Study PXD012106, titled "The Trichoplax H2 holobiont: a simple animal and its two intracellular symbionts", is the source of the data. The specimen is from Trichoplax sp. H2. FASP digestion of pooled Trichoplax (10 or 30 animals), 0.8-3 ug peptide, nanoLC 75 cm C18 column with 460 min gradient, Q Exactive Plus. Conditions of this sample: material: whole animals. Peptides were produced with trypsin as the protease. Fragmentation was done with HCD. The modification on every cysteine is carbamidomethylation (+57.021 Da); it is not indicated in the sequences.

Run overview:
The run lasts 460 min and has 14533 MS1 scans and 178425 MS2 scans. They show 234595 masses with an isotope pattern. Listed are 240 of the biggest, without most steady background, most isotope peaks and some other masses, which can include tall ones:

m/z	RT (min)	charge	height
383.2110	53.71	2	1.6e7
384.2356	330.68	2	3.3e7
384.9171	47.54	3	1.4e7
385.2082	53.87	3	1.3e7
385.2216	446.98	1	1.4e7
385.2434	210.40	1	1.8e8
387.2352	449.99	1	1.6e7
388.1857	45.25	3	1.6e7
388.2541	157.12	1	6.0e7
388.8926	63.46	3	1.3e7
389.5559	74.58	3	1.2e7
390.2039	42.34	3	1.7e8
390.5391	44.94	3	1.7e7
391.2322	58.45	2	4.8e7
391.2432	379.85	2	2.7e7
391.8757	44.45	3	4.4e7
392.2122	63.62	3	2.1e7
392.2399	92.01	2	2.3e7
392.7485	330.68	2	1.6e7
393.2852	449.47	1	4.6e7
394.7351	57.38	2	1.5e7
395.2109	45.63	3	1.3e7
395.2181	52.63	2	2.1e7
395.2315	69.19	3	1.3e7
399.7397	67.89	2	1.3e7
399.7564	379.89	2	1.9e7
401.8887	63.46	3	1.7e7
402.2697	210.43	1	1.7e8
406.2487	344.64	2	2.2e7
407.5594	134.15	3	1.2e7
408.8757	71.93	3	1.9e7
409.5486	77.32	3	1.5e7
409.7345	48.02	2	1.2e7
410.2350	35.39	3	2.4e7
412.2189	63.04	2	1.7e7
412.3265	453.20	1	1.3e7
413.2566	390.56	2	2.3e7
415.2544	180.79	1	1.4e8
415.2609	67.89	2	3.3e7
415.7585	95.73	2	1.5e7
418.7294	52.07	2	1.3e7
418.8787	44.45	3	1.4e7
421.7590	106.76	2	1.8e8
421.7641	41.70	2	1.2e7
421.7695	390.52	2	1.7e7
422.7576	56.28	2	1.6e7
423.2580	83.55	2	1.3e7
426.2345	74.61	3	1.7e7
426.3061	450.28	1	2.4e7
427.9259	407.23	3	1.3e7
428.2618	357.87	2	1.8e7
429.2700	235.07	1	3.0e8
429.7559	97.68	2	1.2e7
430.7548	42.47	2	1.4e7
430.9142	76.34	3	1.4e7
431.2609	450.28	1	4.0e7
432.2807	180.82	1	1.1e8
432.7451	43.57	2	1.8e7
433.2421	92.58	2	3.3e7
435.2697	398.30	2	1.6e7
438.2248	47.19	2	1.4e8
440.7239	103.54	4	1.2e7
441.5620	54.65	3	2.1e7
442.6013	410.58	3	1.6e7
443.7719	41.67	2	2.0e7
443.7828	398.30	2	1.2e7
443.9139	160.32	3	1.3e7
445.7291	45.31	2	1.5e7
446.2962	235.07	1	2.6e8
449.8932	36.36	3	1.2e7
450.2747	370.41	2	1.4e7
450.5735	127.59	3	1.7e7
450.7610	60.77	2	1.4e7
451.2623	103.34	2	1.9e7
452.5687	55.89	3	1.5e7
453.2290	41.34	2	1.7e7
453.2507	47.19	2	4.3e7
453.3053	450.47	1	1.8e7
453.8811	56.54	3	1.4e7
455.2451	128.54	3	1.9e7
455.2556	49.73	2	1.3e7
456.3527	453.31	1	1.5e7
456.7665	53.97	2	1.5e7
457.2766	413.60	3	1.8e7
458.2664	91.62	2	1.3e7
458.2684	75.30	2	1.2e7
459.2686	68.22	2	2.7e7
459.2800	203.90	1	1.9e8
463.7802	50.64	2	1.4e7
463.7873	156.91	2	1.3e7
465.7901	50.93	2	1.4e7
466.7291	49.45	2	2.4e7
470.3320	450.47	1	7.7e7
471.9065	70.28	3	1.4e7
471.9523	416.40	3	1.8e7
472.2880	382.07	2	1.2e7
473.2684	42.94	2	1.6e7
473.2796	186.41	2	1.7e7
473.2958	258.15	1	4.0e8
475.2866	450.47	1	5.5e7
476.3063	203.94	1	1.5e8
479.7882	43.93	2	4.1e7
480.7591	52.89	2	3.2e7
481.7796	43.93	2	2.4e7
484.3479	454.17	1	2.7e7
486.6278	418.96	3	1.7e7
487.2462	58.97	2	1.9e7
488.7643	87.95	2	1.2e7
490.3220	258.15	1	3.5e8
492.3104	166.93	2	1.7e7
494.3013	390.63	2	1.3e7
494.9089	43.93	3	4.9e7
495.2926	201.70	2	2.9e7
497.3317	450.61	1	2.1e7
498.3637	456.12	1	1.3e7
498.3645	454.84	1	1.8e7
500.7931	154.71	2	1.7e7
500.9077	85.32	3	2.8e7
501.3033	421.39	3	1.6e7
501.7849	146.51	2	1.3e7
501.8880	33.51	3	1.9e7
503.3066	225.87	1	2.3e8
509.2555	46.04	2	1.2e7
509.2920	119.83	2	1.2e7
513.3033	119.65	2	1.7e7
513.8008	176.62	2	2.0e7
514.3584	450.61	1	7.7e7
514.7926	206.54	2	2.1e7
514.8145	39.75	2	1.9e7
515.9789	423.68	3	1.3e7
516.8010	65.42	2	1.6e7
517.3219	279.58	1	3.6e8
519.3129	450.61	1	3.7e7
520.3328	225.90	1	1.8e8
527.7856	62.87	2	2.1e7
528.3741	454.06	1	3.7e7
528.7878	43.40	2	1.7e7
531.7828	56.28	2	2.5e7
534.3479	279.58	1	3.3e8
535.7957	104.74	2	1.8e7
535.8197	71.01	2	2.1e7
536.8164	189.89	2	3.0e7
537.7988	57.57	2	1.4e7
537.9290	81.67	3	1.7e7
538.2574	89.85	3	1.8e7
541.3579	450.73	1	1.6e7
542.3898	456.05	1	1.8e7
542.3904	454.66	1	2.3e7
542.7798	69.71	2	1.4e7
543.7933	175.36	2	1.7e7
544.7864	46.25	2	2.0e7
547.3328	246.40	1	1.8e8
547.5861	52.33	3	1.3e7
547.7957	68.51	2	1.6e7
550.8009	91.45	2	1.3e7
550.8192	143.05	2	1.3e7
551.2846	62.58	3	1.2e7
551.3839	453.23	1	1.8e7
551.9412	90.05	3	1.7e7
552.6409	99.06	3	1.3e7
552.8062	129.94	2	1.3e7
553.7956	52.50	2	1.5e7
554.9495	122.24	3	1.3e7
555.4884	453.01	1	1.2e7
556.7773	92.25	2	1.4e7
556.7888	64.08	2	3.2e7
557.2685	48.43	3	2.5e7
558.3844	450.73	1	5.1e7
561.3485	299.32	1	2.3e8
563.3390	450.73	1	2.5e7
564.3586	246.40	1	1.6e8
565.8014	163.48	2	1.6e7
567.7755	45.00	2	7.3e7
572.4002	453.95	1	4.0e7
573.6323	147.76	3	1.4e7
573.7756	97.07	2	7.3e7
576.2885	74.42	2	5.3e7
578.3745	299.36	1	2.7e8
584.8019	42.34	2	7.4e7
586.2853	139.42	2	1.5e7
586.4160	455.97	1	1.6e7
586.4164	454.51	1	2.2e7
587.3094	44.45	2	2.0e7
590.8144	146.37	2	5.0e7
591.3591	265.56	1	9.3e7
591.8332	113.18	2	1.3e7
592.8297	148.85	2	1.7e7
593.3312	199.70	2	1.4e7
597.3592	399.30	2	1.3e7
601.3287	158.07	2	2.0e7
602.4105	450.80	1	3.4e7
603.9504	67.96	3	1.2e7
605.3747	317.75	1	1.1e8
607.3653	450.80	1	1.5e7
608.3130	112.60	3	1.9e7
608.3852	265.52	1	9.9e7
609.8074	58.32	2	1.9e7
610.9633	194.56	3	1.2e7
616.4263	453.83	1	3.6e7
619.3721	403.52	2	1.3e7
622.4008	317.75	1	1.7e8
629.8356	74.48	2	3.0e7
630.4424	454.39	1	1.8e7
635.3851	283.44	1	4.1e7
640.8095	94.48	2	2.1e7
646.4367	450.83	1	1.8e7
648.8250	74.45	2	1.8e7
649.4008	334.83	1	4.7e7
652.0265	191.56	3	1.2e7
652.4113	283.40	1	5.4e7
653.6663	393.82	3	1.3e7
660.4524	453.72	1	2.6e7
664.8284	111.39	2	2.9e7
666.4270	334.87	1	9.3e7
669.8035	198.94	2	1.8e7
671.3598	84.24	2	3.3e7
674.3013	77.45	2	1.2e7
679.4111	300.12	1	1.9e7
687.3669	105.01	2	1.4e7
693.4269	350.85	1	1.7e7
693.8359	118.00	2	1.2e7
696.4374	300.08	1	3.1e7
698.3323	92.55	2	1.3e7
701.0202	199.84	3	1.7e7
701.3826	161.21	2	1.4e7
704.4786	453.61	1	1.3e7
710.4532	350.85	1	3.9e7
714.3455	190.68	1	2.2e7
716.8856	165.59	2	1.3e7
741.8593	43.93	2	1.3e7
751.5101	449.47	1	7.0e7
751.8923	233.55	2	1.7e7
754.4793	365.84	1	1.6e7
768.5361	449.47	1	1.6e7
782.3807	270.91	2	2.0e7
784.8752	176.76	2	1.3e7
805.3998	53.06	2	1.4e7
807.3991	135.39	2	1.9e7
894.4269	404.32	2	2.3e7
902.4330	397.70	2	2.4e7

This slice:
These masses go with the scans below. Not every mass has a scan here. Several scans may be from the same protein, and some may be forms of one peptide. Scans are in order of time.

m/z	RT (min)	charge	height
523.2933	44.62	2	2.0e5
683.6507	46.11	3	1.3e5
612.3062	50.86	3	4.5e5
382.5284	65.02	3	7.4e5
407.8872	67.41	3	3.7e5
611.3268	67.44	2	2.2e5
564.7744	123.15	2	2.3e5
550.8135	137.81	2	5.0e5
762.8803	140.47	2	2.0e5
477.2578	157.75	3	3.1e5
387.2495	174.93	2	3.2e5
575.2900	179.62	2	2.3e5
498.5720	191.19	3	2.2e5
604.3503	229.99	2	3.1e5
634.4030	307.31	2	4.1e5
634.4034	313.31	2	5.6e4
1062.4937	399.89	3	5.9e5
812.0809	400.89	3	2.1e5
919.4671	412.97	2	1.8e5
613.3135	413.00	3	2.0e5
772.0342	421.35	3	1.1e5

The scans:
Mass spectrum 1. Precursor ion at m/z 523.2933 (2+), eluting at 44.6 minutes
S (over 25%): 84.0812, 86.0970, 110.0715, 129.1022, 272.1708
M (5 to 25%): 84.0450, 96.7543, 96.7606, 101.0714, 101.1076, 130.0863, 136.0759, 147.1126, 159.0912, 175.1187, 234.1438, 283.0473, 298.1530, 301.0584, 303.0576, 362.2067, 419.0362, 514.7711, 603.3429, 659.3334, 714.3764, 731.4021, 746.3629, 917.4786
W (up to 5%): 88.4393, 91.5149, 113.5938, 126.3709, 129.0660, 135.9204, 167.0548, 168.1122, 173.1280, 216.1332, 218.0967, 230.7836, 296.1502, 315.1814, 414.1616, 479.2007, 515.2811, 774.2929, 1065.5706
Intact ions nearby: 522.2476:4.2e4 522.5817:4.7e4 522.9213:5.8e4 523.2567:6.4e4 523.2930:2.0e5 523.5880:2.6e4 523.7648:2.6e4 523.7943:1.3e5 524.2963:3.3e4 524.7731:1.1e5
Assigned peaks:
mz,ion
84.0812,imm K-NH3
129.1022,y1-H2O
86.0970,imm L/I
917.4786,y7
234.1438,y2
147.1126,y1
514.7711,parent-NH3 2+
130.0863,y1-NH3
84.0450,imm Q-NH3
159.0912,imm W
731.4021,y6
101.1076,a1
714.3764,y6-NH3
298.1530,b2-NH3
101.0714,imm Q
603.3429,y5
362.2067,y3
216.1332,y2-H2O
315.1814,b2
Proposed sequence: KWQQLQSK 0.99

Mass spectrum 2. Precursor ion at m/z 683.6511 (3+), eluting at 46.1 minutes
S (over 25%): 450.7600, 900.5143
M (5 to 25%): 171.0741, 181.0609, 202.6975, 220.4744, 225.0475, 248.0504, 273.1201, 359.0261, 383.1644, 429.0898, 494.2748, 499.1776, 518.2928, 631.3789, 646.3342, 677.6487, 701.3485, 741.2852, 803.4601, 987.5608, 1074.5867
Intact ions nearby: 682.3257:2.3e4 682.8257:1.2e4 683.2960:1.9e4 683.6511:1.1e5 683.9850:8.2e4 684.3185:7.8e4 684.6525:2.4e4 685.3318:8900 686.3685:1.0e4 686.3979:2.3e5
Assigned peaks:
mz,ion
900.5143,y8
450.7600,y8 2+
518.2928,y4
494.2748,y9 2+
677.6487,parent-H2O 3+
803.4601,y7
631.3789,y5
273.1201,b3
701.3485,y13-H2O 2+
987.5608,y9
1074.5867,y10
741.2852,b7-H2O
383.1644,b4-H2O
Proposed sequence: QSGQNDEESSSPTAIENKK 0.90

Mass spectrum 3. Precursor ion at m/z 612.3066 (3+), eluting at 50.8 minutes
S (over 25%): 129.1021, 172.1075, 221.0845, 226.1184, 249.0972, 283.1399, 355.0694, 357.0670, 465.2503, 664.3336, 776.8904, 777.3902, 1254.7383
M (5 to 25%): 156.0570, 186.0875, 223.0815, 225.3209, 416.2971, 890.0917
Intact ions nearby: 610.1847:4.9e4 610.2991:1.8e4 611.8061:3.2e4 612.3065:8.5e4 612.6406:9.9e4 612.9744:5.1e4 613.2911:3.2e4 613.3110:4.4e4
Assigned peaks:
mz,ion
283.1399,b3
776.8904,y13 2+
664.3336,y11 2+
416.2971,y3
Proposed sequence: PGQPQHSSLQDEDKIR 0.60

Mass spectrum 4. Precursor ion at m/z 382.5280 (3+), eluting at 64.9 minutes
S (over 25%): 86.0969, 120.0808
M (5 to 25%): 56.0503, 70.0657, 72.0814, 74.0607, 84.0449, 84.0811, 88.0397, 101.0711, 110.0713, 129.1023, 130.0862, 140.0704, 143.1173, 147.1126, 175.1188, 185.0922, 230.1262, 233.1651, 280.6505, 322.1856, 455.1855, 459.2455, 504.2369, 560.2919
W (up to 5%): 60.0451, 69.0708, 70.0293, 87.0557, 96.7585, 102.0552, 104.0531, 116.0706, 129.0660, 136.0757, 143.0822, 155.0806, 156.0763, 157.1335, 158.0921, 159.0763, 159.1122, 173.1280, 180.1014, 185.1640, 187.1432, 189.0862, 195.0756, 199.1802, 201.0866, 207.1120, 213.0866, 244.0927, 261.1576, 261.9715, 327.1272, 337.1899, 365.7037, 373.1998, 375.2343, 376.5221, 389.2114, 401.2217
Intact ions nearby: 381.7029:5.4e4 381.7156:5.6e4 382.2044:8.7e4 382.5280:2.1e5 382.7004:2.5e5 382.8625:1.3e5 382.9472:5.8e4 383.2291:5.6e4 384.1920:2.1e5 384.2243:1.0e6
Assigned peaks:
mz,ion
86.0969,imm L/I
120.0808,imm F
74.0607,imm T
84.0449,imm Q-NH3
110.0713,imm H
175.1188,y1
101.0711,a1
459.2455,y3
322.1856,y2
230.1262,y3 2+
560.2919,y4
455.1855,b5-H2O
88.0397,imm D
280.6505,y4 2+
365.7037,y6 2+
213.0866,b2-NH3
327.1272,b3-H2O
244.0927,int(DAG)
376.5221,parent-H2O 3+
401.2217,y7 2+
129.0660,int(AG)
158.0921,y1-NH3
337.1899,y5 2+
Proposed sequence: QTDAGITHFR 0.99

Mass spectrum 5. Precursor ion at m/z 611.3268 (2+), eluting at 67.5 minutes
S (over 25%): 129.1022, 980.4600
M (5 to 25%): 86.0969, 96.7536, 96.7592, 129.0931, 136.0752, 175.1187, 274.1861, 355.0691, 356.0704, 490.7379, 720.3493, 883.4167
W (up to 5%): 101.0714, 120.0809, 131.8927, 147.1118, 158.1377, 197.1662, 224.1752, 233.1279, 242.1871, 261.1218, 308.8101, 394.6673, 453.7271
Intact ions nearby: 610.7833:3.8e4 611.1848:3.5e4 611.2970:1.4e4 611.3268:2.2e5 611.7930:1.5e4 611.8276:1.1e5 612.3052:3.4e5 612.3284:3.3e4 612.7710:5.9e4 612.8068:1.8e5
Assigned peaks:
mz,ion
980.4600,y8
490.7379,y8 2+
175.1187,y1
86.0969,imm L/I
274.1861,y2
136.0752,imm Y
883.4167,y7
720.3493,y6
233.1279,int(PY-CO)
261.1218,int(PY)
224.1752,b2-H2O
242.1871,b2
Proposed sequence: KIPYETSEVR 0.99

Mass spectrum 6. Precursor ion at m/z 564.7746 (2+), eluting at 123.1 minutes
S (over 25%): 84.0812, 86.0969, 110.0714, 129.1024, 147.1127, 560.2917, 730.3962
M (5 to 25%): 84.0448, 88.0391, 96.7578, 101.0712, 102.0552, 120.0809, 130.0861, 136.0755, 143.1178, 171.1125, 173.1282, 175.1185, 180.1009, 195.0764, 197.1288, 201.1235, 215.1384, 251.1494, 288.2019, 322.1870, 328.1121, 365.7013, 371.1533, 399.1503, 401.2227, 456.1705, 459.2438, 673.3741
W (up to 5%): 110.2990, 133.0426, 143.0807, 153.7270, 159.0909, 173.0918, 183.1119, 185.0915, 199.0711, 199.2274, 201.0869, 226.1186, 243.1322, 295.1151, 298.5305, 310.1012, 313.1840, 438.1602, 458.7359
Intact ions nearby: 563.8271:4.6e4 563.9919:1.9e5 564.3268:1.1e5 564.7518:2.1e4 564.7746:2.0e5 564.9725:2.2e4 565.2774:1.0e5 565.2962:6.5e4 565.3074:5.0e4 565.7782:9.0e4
Relative to scan 4, this peptide measures about 17.03 Da lighter. The peaks in common include that scan's y1, y2, y3, y4, y6 2+ and y7 2+.
Assigned peaks:
mz,ion
86.0969,imm L/I
560.2917,y4
730.3962,y6
110.0714,imm H
399.1503,b4
175.1185,y1
456.1705,b5
120.0809,imm F
328.1121,b3
322.1870,y2
459.2438,y3
365.7013,y6 2+
197.1288,int(IT-H2O)
84.0448,a1
101.0712,imm Q
195.0764,b2-H2O
143.1178,int(GI-CO)
673.3741,y5
401.2227,y7 2+
171.1125,int(GI)
215.1384,int(IT)
371.1533,a4
88.0391,imm D
458.7359,y8 2+
185.0915,a2
310.1012,b3-H2O
438.1602,b5-H2O
Proposed sequence: [Gln->pyro-Glu]-QTDAGITHFR 0.99

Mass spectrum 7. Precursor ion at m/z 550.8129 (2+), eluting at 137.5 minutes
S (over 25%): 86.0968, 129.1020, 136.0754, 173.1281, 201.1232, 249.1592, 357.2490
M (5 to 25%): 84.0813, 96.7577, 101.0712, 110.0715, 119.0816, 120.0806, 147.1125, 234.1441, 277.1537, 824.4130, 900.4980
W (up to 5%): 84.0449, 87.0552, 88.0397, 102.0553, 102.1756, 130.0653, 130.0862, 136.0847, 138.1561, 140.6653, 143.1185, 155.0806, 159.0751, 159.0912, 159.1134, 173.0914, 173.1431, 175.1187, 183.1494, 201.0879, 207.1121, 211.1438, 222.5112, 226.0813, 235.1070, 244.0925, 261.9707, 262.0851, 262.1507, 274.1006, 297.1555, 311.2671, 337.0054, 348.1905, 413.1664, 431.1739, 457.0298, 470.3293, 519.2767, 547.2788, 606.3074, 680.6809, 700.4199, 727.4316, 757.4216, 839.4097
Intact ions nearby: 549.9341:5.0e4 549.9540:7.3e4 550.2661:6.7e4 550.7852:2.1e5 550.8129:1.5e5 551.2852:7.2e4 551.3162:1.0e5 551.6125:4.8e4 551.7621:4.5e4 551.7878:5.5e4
Assigned peaks:
mz,ion
173.1281,a2
86.0968,imm L/I
129.1020,y1-H2O
357.2490,y3
201.1232,b2
900.4980,y8
84.0813,imm K-NH3
147.1125,y1
700.4199,y6
84.0449,imm E-H2O
130.0862,y1-NH3
431.1739,int(AETE)
201.0879,int(AE)
183.1494,int(IP-CO)
102.0553,imm E
211.1438,int(IP)
173.0914,int(AE-CO)
470.3293,y4
Proposed sequence: TVAETEIPLK 0.98

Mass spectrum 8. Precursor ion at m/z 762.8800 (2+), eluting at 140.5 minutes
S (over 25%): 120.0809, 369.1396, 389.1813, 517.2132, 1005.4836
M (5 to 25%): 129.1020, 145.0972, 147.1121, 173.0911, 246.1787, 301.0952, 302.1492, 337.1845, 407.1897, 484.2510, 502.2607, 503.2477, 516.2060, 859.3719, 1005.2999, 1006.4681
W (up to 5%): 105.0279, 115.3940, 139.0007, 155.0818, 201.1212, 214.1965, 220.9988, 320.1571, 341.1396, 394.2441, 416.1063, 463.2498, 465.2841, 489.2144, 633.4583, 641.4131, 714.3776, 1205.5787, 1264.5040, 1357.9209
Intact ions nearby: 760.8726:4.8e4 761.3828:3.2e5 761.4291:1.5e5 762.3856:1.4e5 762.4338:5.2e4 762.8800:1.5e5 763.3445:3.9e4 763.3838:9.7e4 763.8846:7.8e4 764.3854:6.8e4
Assigned peaks:
mz,ion
1005.4836,y9
389.1813,b4-H2O
120.0809,imm F
129.1020,y1-H2O
173.0911,b2
407.1897,b4
302.1492,b3-H2O
503.2477,y9 2+
502.2607,b5-H2O
147.1121,y1
145.0972,a2
1205.5787,y11
463.2498,y4
320.1571,b3
201.1212,int(SI)
155.0818,b2-H2O
Proposed sequence: ATFSIPTNTETQSK 0.90

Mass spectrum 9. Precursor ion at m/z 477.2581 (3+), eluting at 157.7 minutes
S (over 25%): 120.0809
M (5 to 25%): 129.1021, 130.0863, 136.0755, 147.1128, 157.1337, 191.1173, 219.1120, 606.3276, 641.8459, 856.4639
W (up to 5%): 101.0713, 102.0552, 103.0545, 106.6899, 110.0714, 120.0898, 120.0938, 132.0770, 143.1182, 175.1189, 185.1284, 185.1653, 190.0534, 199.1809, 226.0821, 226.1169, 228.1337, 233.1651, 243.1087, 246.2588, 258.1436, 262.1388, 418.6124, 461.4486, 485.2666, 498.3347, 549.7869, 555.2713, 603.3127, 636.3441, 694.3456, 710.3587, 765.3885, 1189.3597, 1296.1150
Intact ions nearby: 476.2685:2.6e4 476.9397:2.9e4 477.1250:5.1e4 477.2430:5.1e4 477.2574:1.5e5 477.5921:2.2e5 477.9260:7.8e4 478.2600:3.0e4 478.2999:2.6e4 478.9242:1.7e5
Assigned peaks:
mz,ion
120.0809,imm F
191.1173,a2
129.1021,y1-H2O
219.1120,b2
157.1337,int(AL-CO)
147.1128,y1
856.4639,y7
130.0863,y1-NH3
606.3276,y10 2+
641.8459,y11 2+
228.1337,int(LN)
262.1388,y2
603.3127,y5
549.7869,y9 2+
101.0713,imm Q
243.1087,int(NQ)
185.1284,int(AL)
710.3587,int(PRPPFD)
226.1169,int(QP)
Proposed sequence: FALNQPRPPFDK 0.99

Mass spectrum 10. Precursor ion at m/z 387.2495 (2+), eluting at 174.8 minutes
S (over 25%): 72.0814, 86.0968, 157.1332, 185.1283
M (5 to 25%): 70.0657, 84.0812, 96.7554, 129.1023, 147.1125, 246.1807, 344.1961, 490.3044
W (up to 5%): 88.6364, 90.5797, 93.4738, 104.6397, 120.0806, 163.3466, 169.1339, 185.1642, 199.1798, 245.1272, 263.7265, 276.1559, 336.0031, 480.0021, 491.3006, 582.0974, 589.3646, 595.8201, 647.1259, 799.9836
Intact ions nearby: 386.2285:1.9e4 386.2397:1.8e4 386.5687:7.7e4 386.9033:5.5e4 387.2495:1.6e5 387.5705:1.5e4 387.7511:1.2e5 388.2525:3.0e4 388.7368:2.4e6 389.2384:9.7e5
Assigned peaks:
mz,ion
86.0968,imm L/I
157.1332,a2
185.1283,b2
72.0814,imm V
490.3044,y4
70.0657,imm P
246.1807,y2
344.1961,int(VPF)
129.1023,y1-H2O
147.1125,y1
84.0812,imm K-NH3
120.0806,imm F
245.1272,int(PF)
589.3646,y5
Proposed sequence: AIVPFVK 0.90

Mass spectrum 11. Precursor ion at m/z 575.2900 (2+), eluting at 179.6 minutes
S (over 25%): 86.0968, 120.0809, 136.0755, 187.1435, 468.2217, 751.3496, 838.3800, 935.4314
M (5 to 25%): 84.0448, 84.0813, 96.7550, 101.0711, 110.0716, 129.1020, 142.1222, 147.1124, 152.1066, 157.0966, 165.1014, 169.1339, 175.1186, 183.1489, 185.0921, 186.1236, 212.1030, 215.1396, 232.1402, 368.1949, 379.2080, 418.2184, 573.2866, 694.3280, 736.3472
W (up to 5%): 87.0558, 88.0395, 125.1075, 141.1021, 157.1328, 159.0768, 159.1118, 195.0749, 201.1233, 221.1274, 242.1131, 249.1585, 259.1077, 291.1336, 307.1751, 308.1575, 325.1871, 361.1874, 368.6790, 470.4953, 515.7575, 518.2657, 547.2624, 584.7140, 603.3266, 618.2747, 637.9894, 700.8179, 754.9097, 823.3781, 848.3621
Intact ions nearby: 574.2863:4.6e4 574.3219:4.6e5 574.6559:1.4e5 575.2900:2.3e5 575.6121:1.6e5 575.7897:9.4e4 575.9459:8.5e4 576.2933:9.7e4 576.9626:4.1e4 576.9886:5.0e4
Assigned peaks:
mz,ion
86.0968,imm L/I
120.0809,imm F
187.1435,a2
468.2217,y8 2+
838.3800,y7
935.4314,y8
751.3496,y6
185.0921,int(PS)
215.1396,b2
157.0966,int(PS-CO)
175.1186,y1
84.0448,imm E-H2O
418.2184,y3
232.1402,y2
694.3280,y5
547.2624,y4
242.1131,int(PSG)
Proposed sequence: LTPSGFEWGR 0.99
Probably co-isolated: NPIFQETASYGHFGR (3+), giving b2 212.1030, b3 325.1871, y3 379.2080, y5 573.2866, y6 736.3472, y7 823.3781

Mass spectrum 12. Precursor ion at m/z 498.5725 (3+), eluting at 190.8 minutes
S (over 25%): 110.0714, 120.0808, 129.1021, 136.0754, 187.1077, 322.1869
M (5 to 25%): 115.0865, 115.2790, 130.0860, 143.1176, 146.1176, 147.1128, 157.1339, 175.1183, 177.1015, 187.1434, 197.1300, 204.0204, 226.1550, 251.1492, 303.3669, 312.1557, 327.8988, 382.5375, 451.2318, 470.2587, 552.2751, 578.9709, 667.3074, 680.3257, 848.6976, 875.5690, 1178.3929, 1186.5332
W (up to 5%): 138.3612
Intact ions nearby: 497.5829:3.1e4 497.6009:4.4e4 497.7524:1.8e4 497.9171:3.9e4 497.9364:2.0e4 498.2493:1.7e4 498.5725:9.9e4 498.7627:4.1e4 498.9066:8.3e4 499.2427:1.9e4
Assigned peaks:
mz,ion
120.0808,imm F
187.1077,a2
322.1869,y2
110.0714,imm H
552.2751,y4
175.1183,y1
251.1492,int(LH)
451.2318,y3
312.1557,b6 2+
667.3074,y5
680.3257,b7
Proposed sequence: DVLHTGGFDTEFR 0.99

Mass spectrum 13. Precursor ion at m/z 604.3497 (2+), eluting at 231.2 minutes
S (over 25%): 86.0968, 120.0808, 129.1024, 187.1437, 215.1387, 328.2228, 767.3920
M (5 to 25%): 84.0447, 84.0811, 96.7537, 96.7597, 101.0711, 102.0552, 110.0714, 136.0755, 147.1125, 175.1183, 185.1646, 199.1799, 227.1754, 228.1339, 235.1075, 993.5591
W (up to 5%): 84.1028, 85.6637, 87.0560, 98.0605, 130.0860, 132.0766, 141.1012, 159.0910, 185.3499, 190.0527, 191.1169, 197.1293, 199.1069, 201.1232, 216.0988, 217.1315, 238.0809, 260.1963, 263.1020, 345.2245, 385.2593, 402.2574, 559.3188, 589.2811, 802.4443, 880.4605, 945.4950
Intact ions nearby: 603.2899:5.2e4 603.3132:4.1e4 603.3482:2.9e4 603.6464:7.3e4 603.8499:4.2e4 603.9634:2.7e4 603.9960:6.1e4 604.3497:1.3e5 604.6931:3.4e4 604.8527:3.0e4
Assigned peaks:
mz,ion
86.0968,imm L/I
187.1437,a2
120.0808,imm F
215.1387,b2
767.3920,y7
328.2228,b3
129.1024,y1-H2O
235.1075,int(FS)
147.1125,y1
84.0811,imm K-NH3
199.1799,int(IL-CO)
227.1754,int(IL)
993.5591,y9
130.0860,y1-NH3
199.1069,int(PT)
197.1293,b2-H2O
Proposed sequence: TILIPTFSTSK 0.90

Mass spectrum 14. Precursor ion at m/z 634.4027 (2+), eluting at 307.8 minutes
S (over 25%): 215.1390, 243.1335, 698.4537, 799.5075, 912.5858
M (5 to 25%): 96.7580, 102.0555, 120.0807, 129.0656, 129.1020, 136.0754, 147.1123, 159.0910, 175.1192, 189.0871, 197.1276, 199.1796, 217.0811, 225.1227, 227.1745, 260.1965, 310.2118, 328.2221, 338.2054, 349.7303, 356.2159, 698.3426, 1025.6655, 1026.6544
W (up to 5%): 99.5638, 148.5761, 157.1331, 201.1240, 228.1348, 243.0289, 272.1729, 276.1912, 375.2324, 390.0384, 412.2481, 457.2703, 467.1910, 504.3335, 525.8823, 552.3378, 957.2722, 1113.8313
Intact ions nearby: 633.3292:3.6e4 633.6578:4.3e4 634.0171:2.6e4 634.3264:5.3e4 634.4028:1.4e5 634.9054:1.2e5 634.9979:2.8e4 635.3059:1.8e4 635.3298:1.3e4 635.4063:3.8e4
Assigned peaks:
mz,ion
698.4537,y6
215.1390,a2
243.1335,b2
799.5075,y7
912.5858,y8
356.2159,b3
227.1745,int(LL)
1025.6655,y9
338.2054,b3-H2O
199.1796,int(LL-CO)
225.1227,b2-H2O
102.0555,a1
175.1192,y1
349.7303,y6 2+
328.2221,a3
375.2324,y3
552.3378,b5-H2O
504.3335,y9-H2O 2+
201.1240,int(IS)
Proposed sequence: ELLLTPIIISR 0.99

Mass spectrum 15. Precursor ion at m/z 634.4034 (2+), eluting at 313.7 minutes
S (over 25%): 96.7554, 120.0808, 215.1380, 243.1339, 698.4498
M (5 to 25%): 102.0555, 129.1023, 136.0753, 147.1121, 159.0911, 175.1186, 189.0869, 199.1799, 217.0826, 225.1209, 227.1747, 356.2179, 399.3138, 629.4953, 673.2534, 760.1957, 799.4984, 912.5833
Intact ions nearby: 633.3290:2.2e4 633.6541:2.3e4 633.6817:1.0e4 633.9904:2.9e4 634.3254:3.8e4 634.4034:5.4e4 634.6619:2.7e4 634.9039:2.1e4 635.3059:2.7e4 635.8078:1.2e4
Same precursor as scan 14, but 6 min later. Shared peaks include that scan's b2, b3, y1, y6, y7 and y8.
Assigned peaks:
mz,ion
215.1380,a2
698.4498,y6
243.1339,b2
912.5833,y8
799.4984,y7
102.0555,a1
175.1186,y1
356.2179,b3
225.1209,b2-H2O
Proposed sequence: ELLLTPIIISR 0.99

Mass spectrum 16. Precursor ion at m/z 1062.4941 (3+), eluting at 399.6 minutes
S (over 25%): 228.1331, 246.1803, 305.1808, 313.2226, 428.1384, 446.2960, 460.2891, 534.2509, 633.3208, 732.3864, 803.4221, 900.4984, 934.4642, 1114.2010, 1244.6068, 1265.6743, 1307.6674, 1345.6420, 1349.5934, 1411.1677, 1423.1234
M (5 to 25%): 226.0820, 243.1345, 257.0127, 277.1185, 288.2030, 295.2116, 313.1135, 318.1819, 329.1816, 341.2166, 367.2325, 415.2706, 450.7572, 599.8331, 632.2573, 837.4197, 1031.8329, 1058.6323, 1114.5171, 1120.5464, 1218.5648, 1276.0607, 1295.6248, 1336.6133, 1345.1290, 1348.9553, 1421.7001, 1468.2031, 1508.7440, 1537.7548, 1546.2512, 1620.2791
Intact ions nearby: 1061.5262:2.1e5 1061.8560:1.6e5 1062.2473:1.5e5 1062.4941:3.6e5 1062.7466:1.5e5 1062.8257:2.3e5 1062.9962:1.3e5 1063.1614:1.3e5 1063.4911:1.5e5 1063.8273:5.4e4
Assigned peaks:
mz,ion
228.1331,b3
313.2226,a4
934.4642,y9
305.1808,y3
633.3208,y6
1423.1234,y25 2+
1307.6674,y12
1349.5934,y24 2+
732.3864,y7
534.2509,y5
803.4221,y8
1421.7001,y13
1276.0607,y23 2+
341.2166,b4
318.1819,int(GIF)
837.4197,b8
Proposed sequence: GLGIFFDSFDNDGQHNNPYIMAVVNDGTK 0.99

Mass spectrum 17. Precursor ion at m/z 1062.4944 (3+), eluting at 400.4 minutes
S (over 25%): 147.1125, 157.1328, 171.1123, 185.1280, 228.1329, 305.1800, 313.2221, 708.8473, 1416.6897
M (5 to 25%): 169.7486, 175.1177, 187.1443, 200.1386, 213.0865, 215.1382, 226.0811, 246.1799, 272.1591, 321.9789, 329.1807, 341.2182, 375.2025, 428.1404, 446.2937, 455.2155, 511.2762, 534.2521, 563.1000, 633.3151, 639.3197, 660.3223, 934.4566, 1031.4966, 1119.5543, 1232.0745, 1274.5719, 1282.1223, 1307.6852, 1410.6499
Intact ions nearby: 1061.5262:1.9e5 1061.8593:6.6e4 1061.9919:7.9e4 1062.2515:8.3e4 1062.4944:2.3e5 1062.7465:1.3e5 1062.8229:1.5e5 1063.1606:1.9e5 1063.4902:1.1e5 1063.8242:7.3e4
The same precursor as scan 16. Shared peaks include scan 16's b3, b4, y3, y5, y6, y9 and y12.
Assigned peaks:
mz,ion
228.1329,b3
313.2221,a4
305.1800,y3
147.1125,y1
171.1123,b2
1307.6852,y12
633.3151,y6
200.1386,a3
934.4566,y9
534.2521,y5
341.2182,b4
Proposed sequence: GLGIFFDSFDNDGQHNNPYIMAVVNDGTK 0.90

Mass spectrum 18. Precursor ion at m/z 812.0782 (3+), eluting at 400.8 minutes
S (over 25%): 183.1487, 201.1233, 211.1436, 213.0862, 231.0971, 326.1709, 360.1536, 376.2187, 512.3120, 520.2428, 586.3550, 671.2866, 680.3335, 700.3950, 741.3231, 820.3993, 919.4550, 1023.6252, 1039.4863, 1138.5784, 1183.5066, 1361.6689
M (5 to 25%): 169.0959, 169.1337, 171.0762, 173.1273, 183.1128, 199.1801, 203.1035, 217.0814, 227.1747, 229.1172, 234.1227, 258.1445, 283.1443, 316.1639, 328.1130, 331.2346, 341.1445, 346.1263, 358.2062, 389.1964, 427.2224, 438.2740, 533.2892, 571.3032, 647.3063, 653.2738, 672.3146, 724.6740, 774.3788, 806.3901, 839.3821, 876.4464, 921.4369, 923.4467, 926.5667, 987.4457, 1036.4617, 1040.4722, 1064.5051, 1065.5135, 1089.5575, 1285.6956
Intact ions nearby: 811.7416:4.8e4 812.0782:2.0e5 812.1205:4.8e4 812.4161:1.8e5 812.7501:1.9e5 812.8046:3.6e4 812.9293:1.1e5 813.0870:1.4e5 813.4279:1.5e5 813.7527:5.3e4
Assigned peaks:
mz,ion
1023.6252,y9
586.3550,y5
741.3231,int(PAFYFD)
700.3950,y6
671.2866,b6
360.1536,int(FDP)
512.3120,y9 2+
376.2187,y3
326.1709,int(PDL)
213.0862,b2-H2O
231.0971,b2
316.1639,int(PAF)
203.1035,a2
653.2738,b6-H2O
926.5667,y8
258.1445,y2-NH3
346.1263,b3
839.3821,b8
328.1130,b3-H2O
438.2740,int(PLIN)
358.2062,y3-H2O
Proposed sequence: TEDPDLPAFYFDPLINPITQK 0.99

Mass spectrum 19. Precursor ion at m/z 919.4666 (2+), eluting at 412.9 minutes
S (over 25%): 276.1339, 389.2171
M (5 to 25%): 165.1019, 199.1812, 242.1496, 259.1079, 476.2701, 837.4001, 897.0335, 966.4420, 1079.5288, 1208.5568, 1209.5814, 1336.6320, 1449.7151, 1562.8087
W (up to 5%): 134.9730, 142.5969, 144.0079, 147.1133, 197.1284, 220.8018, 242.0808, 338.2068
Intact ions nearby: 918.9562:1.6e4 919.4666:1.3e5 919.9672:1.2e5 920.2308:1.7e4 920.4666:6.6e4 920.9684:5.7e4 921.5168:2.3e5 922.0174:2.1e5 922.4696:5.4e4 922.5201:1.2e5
Assigned peaks:
mz,ion
276.1339,b2
389.2171,b3
1208.5568,y10
1562.8087,y13
1336.6320,y11
1079.5288,y9
966.4420,y8
259.1079,b2-NH3
837.4001,y7
476.2701,y4
242.1496,int(QL)
147.1133,y1
Proposed sequence: FQLLQELEETMSELK 0.99

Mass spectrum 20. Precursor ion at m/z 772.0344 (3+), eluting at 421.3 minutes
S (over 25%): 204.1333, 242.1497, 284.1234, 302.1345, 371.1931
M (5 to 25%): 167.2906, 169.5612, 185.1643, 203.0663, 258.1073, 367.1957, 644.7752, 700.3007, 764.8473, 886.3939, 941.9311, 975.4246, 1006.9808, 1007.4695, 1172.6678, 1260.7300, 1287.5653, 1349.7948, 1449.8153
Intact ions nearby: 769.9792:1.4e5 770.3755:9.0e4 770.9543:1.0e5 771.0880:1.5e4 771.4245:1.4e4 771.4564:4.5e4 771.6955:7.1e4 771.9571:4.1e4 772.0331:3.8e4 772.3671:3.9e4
Assigned peaks:
mz,ion
284.1234,b3-H2O
242.1497,int(LQ)
371.1931,int(LQE)
204.1333,y2
302.1345,b3
764.8473,y12 2+
203.0663,b2
258.1073,int(QE)
1287.5653,y10
367.1957,y3
Proposed sequence: DSVLQEIIQFFEHCEAYGK as its M+1 isotope 0.90

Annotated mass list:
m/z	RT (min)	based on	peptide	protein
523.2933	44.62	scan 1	KWQQLQSK	Pre-mRNA-processing-splicing factor 8 (B3S4I7)
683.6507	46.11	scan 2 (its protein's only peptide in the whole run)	QSGQNDEESSSPTAIENKK	Cleft lip and palate transmembrane protein 1 (B3RJJ1) (rests on one peptide)
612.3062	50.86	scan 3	PGQPQHSSLQDEDKIR (uncertain)	Pre-mRNA-processing-splicing factor 8 (B3S4I7), if the peptide is right
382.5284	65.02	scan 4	QTDAGITHFR	Pre-mRNA-processing-splicing factor 8 (B3S4I7)
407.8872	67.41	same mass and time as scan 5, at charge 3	KIPYETSEVR	DUF3456 domain-containing protein (B3SCX2)
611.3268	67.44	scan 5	KIPYETSEVR	DUF3456 domain-containing protein (B3SCX2)
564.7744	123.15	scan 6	[Gln->pyro-Glu]-QTDAGITHFR	Pre-mRNA-processing-splicing factor 8 (B3S4I7)
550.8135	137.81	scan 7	TVAETEIPLK	Cytochrome P450 (B3RXG1)
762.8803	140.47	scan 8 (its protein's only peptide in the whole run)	ATFSIPTNTETQSK	Tetratricopeptide repeat protein 30 (B3RQ17) (rests on one peptide)
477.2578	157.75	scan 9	FALNQPRPPFDK	Cytochrome P450 (B3RXG1)
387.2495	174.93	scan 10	AIVPFVK	Cytochrome P450 (B3RXG1)
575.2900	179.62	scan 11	LTPSGFEWGR	Pre-mRNA-processing-splicing factor 8 (B3S4I7)
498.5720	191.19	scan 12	DVLHTGGFDTEFR	DUF3456 domain-containing protein (B3SCX2)
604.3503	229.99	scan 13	TILIPTFSTSK	Cytochrome P450 (B3RXG1)
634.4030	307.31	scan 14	ELLLTPIIISR	Arp2/3 complex 20 kd subunit (B3S651)
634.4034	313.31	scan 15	ELLLTPIIISR	Arp2/3 complex 20 kd subunit (B3S651)
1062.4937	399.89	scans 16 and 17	GLGIFFDSFDNDGQHNNPYIMAVVNDGTK	L-type lectin-like domain-containing protein (B3RU04)
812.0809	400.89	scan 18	TEDPDLPAFYFDPLINPITQK	Pre-mRNA-processing-splicing factor 8 (B3S4I7)
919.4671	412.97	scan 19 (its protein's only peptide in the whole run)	FQLLQELEETMSELK	Uncharacterized protein (B3RZB0) (rests on one peptide)
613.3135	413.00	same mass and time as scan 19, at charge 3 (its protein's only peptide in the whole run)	FQLLQELEETMSELK	Uncharacterized protein (B3RZB0) (rests on one peptide)
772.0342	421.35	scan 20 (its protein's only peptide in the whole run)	DSVLQEIIQFFEHCEAYGK as its M+1 isotope	Tetratricopeptide repeat protein 30 (B3RQ17) (rests on one peptide)

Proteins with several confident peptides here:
- Scans 1, 4, 6, 11 and 18: 4 peptides of Pre-mRNA-processing-splicing factor 8 (TRIADDRAFT_59099, B3S4I7, Trichoplax adhaerens). These scans cover residues 22-29, 327-347, 1314-1323 and 2199-2208 of its 2304 residues. Scan 3 may belong here too.
- Scans 5 and 12: 2 peptides of DUF3456 domain-containing protein (TRIADDRAFT_33595, B3SCX2, Trichoplax adhaerens). These scans cover residues 32-44 and 47-56 of its 169 residues.
- Scans 7, 9, 10 and 13: 4 peptides of Cytochrome P450 (TRIADDRAFT_24953, B3RXG1, Trichoplax adhaerens). These scans cover residues 109-120, 135-145, 148-154 and 465-474 of its 495 residues.
- Scans 8 and 20: 2 peptides of Tetratricopeptide repeat protein 30 (TRIADDRAFT_21433, B3RQ17, Trichoplax adhaerens). These scans cover residues 99-112 and 594-612 of its 649 residues.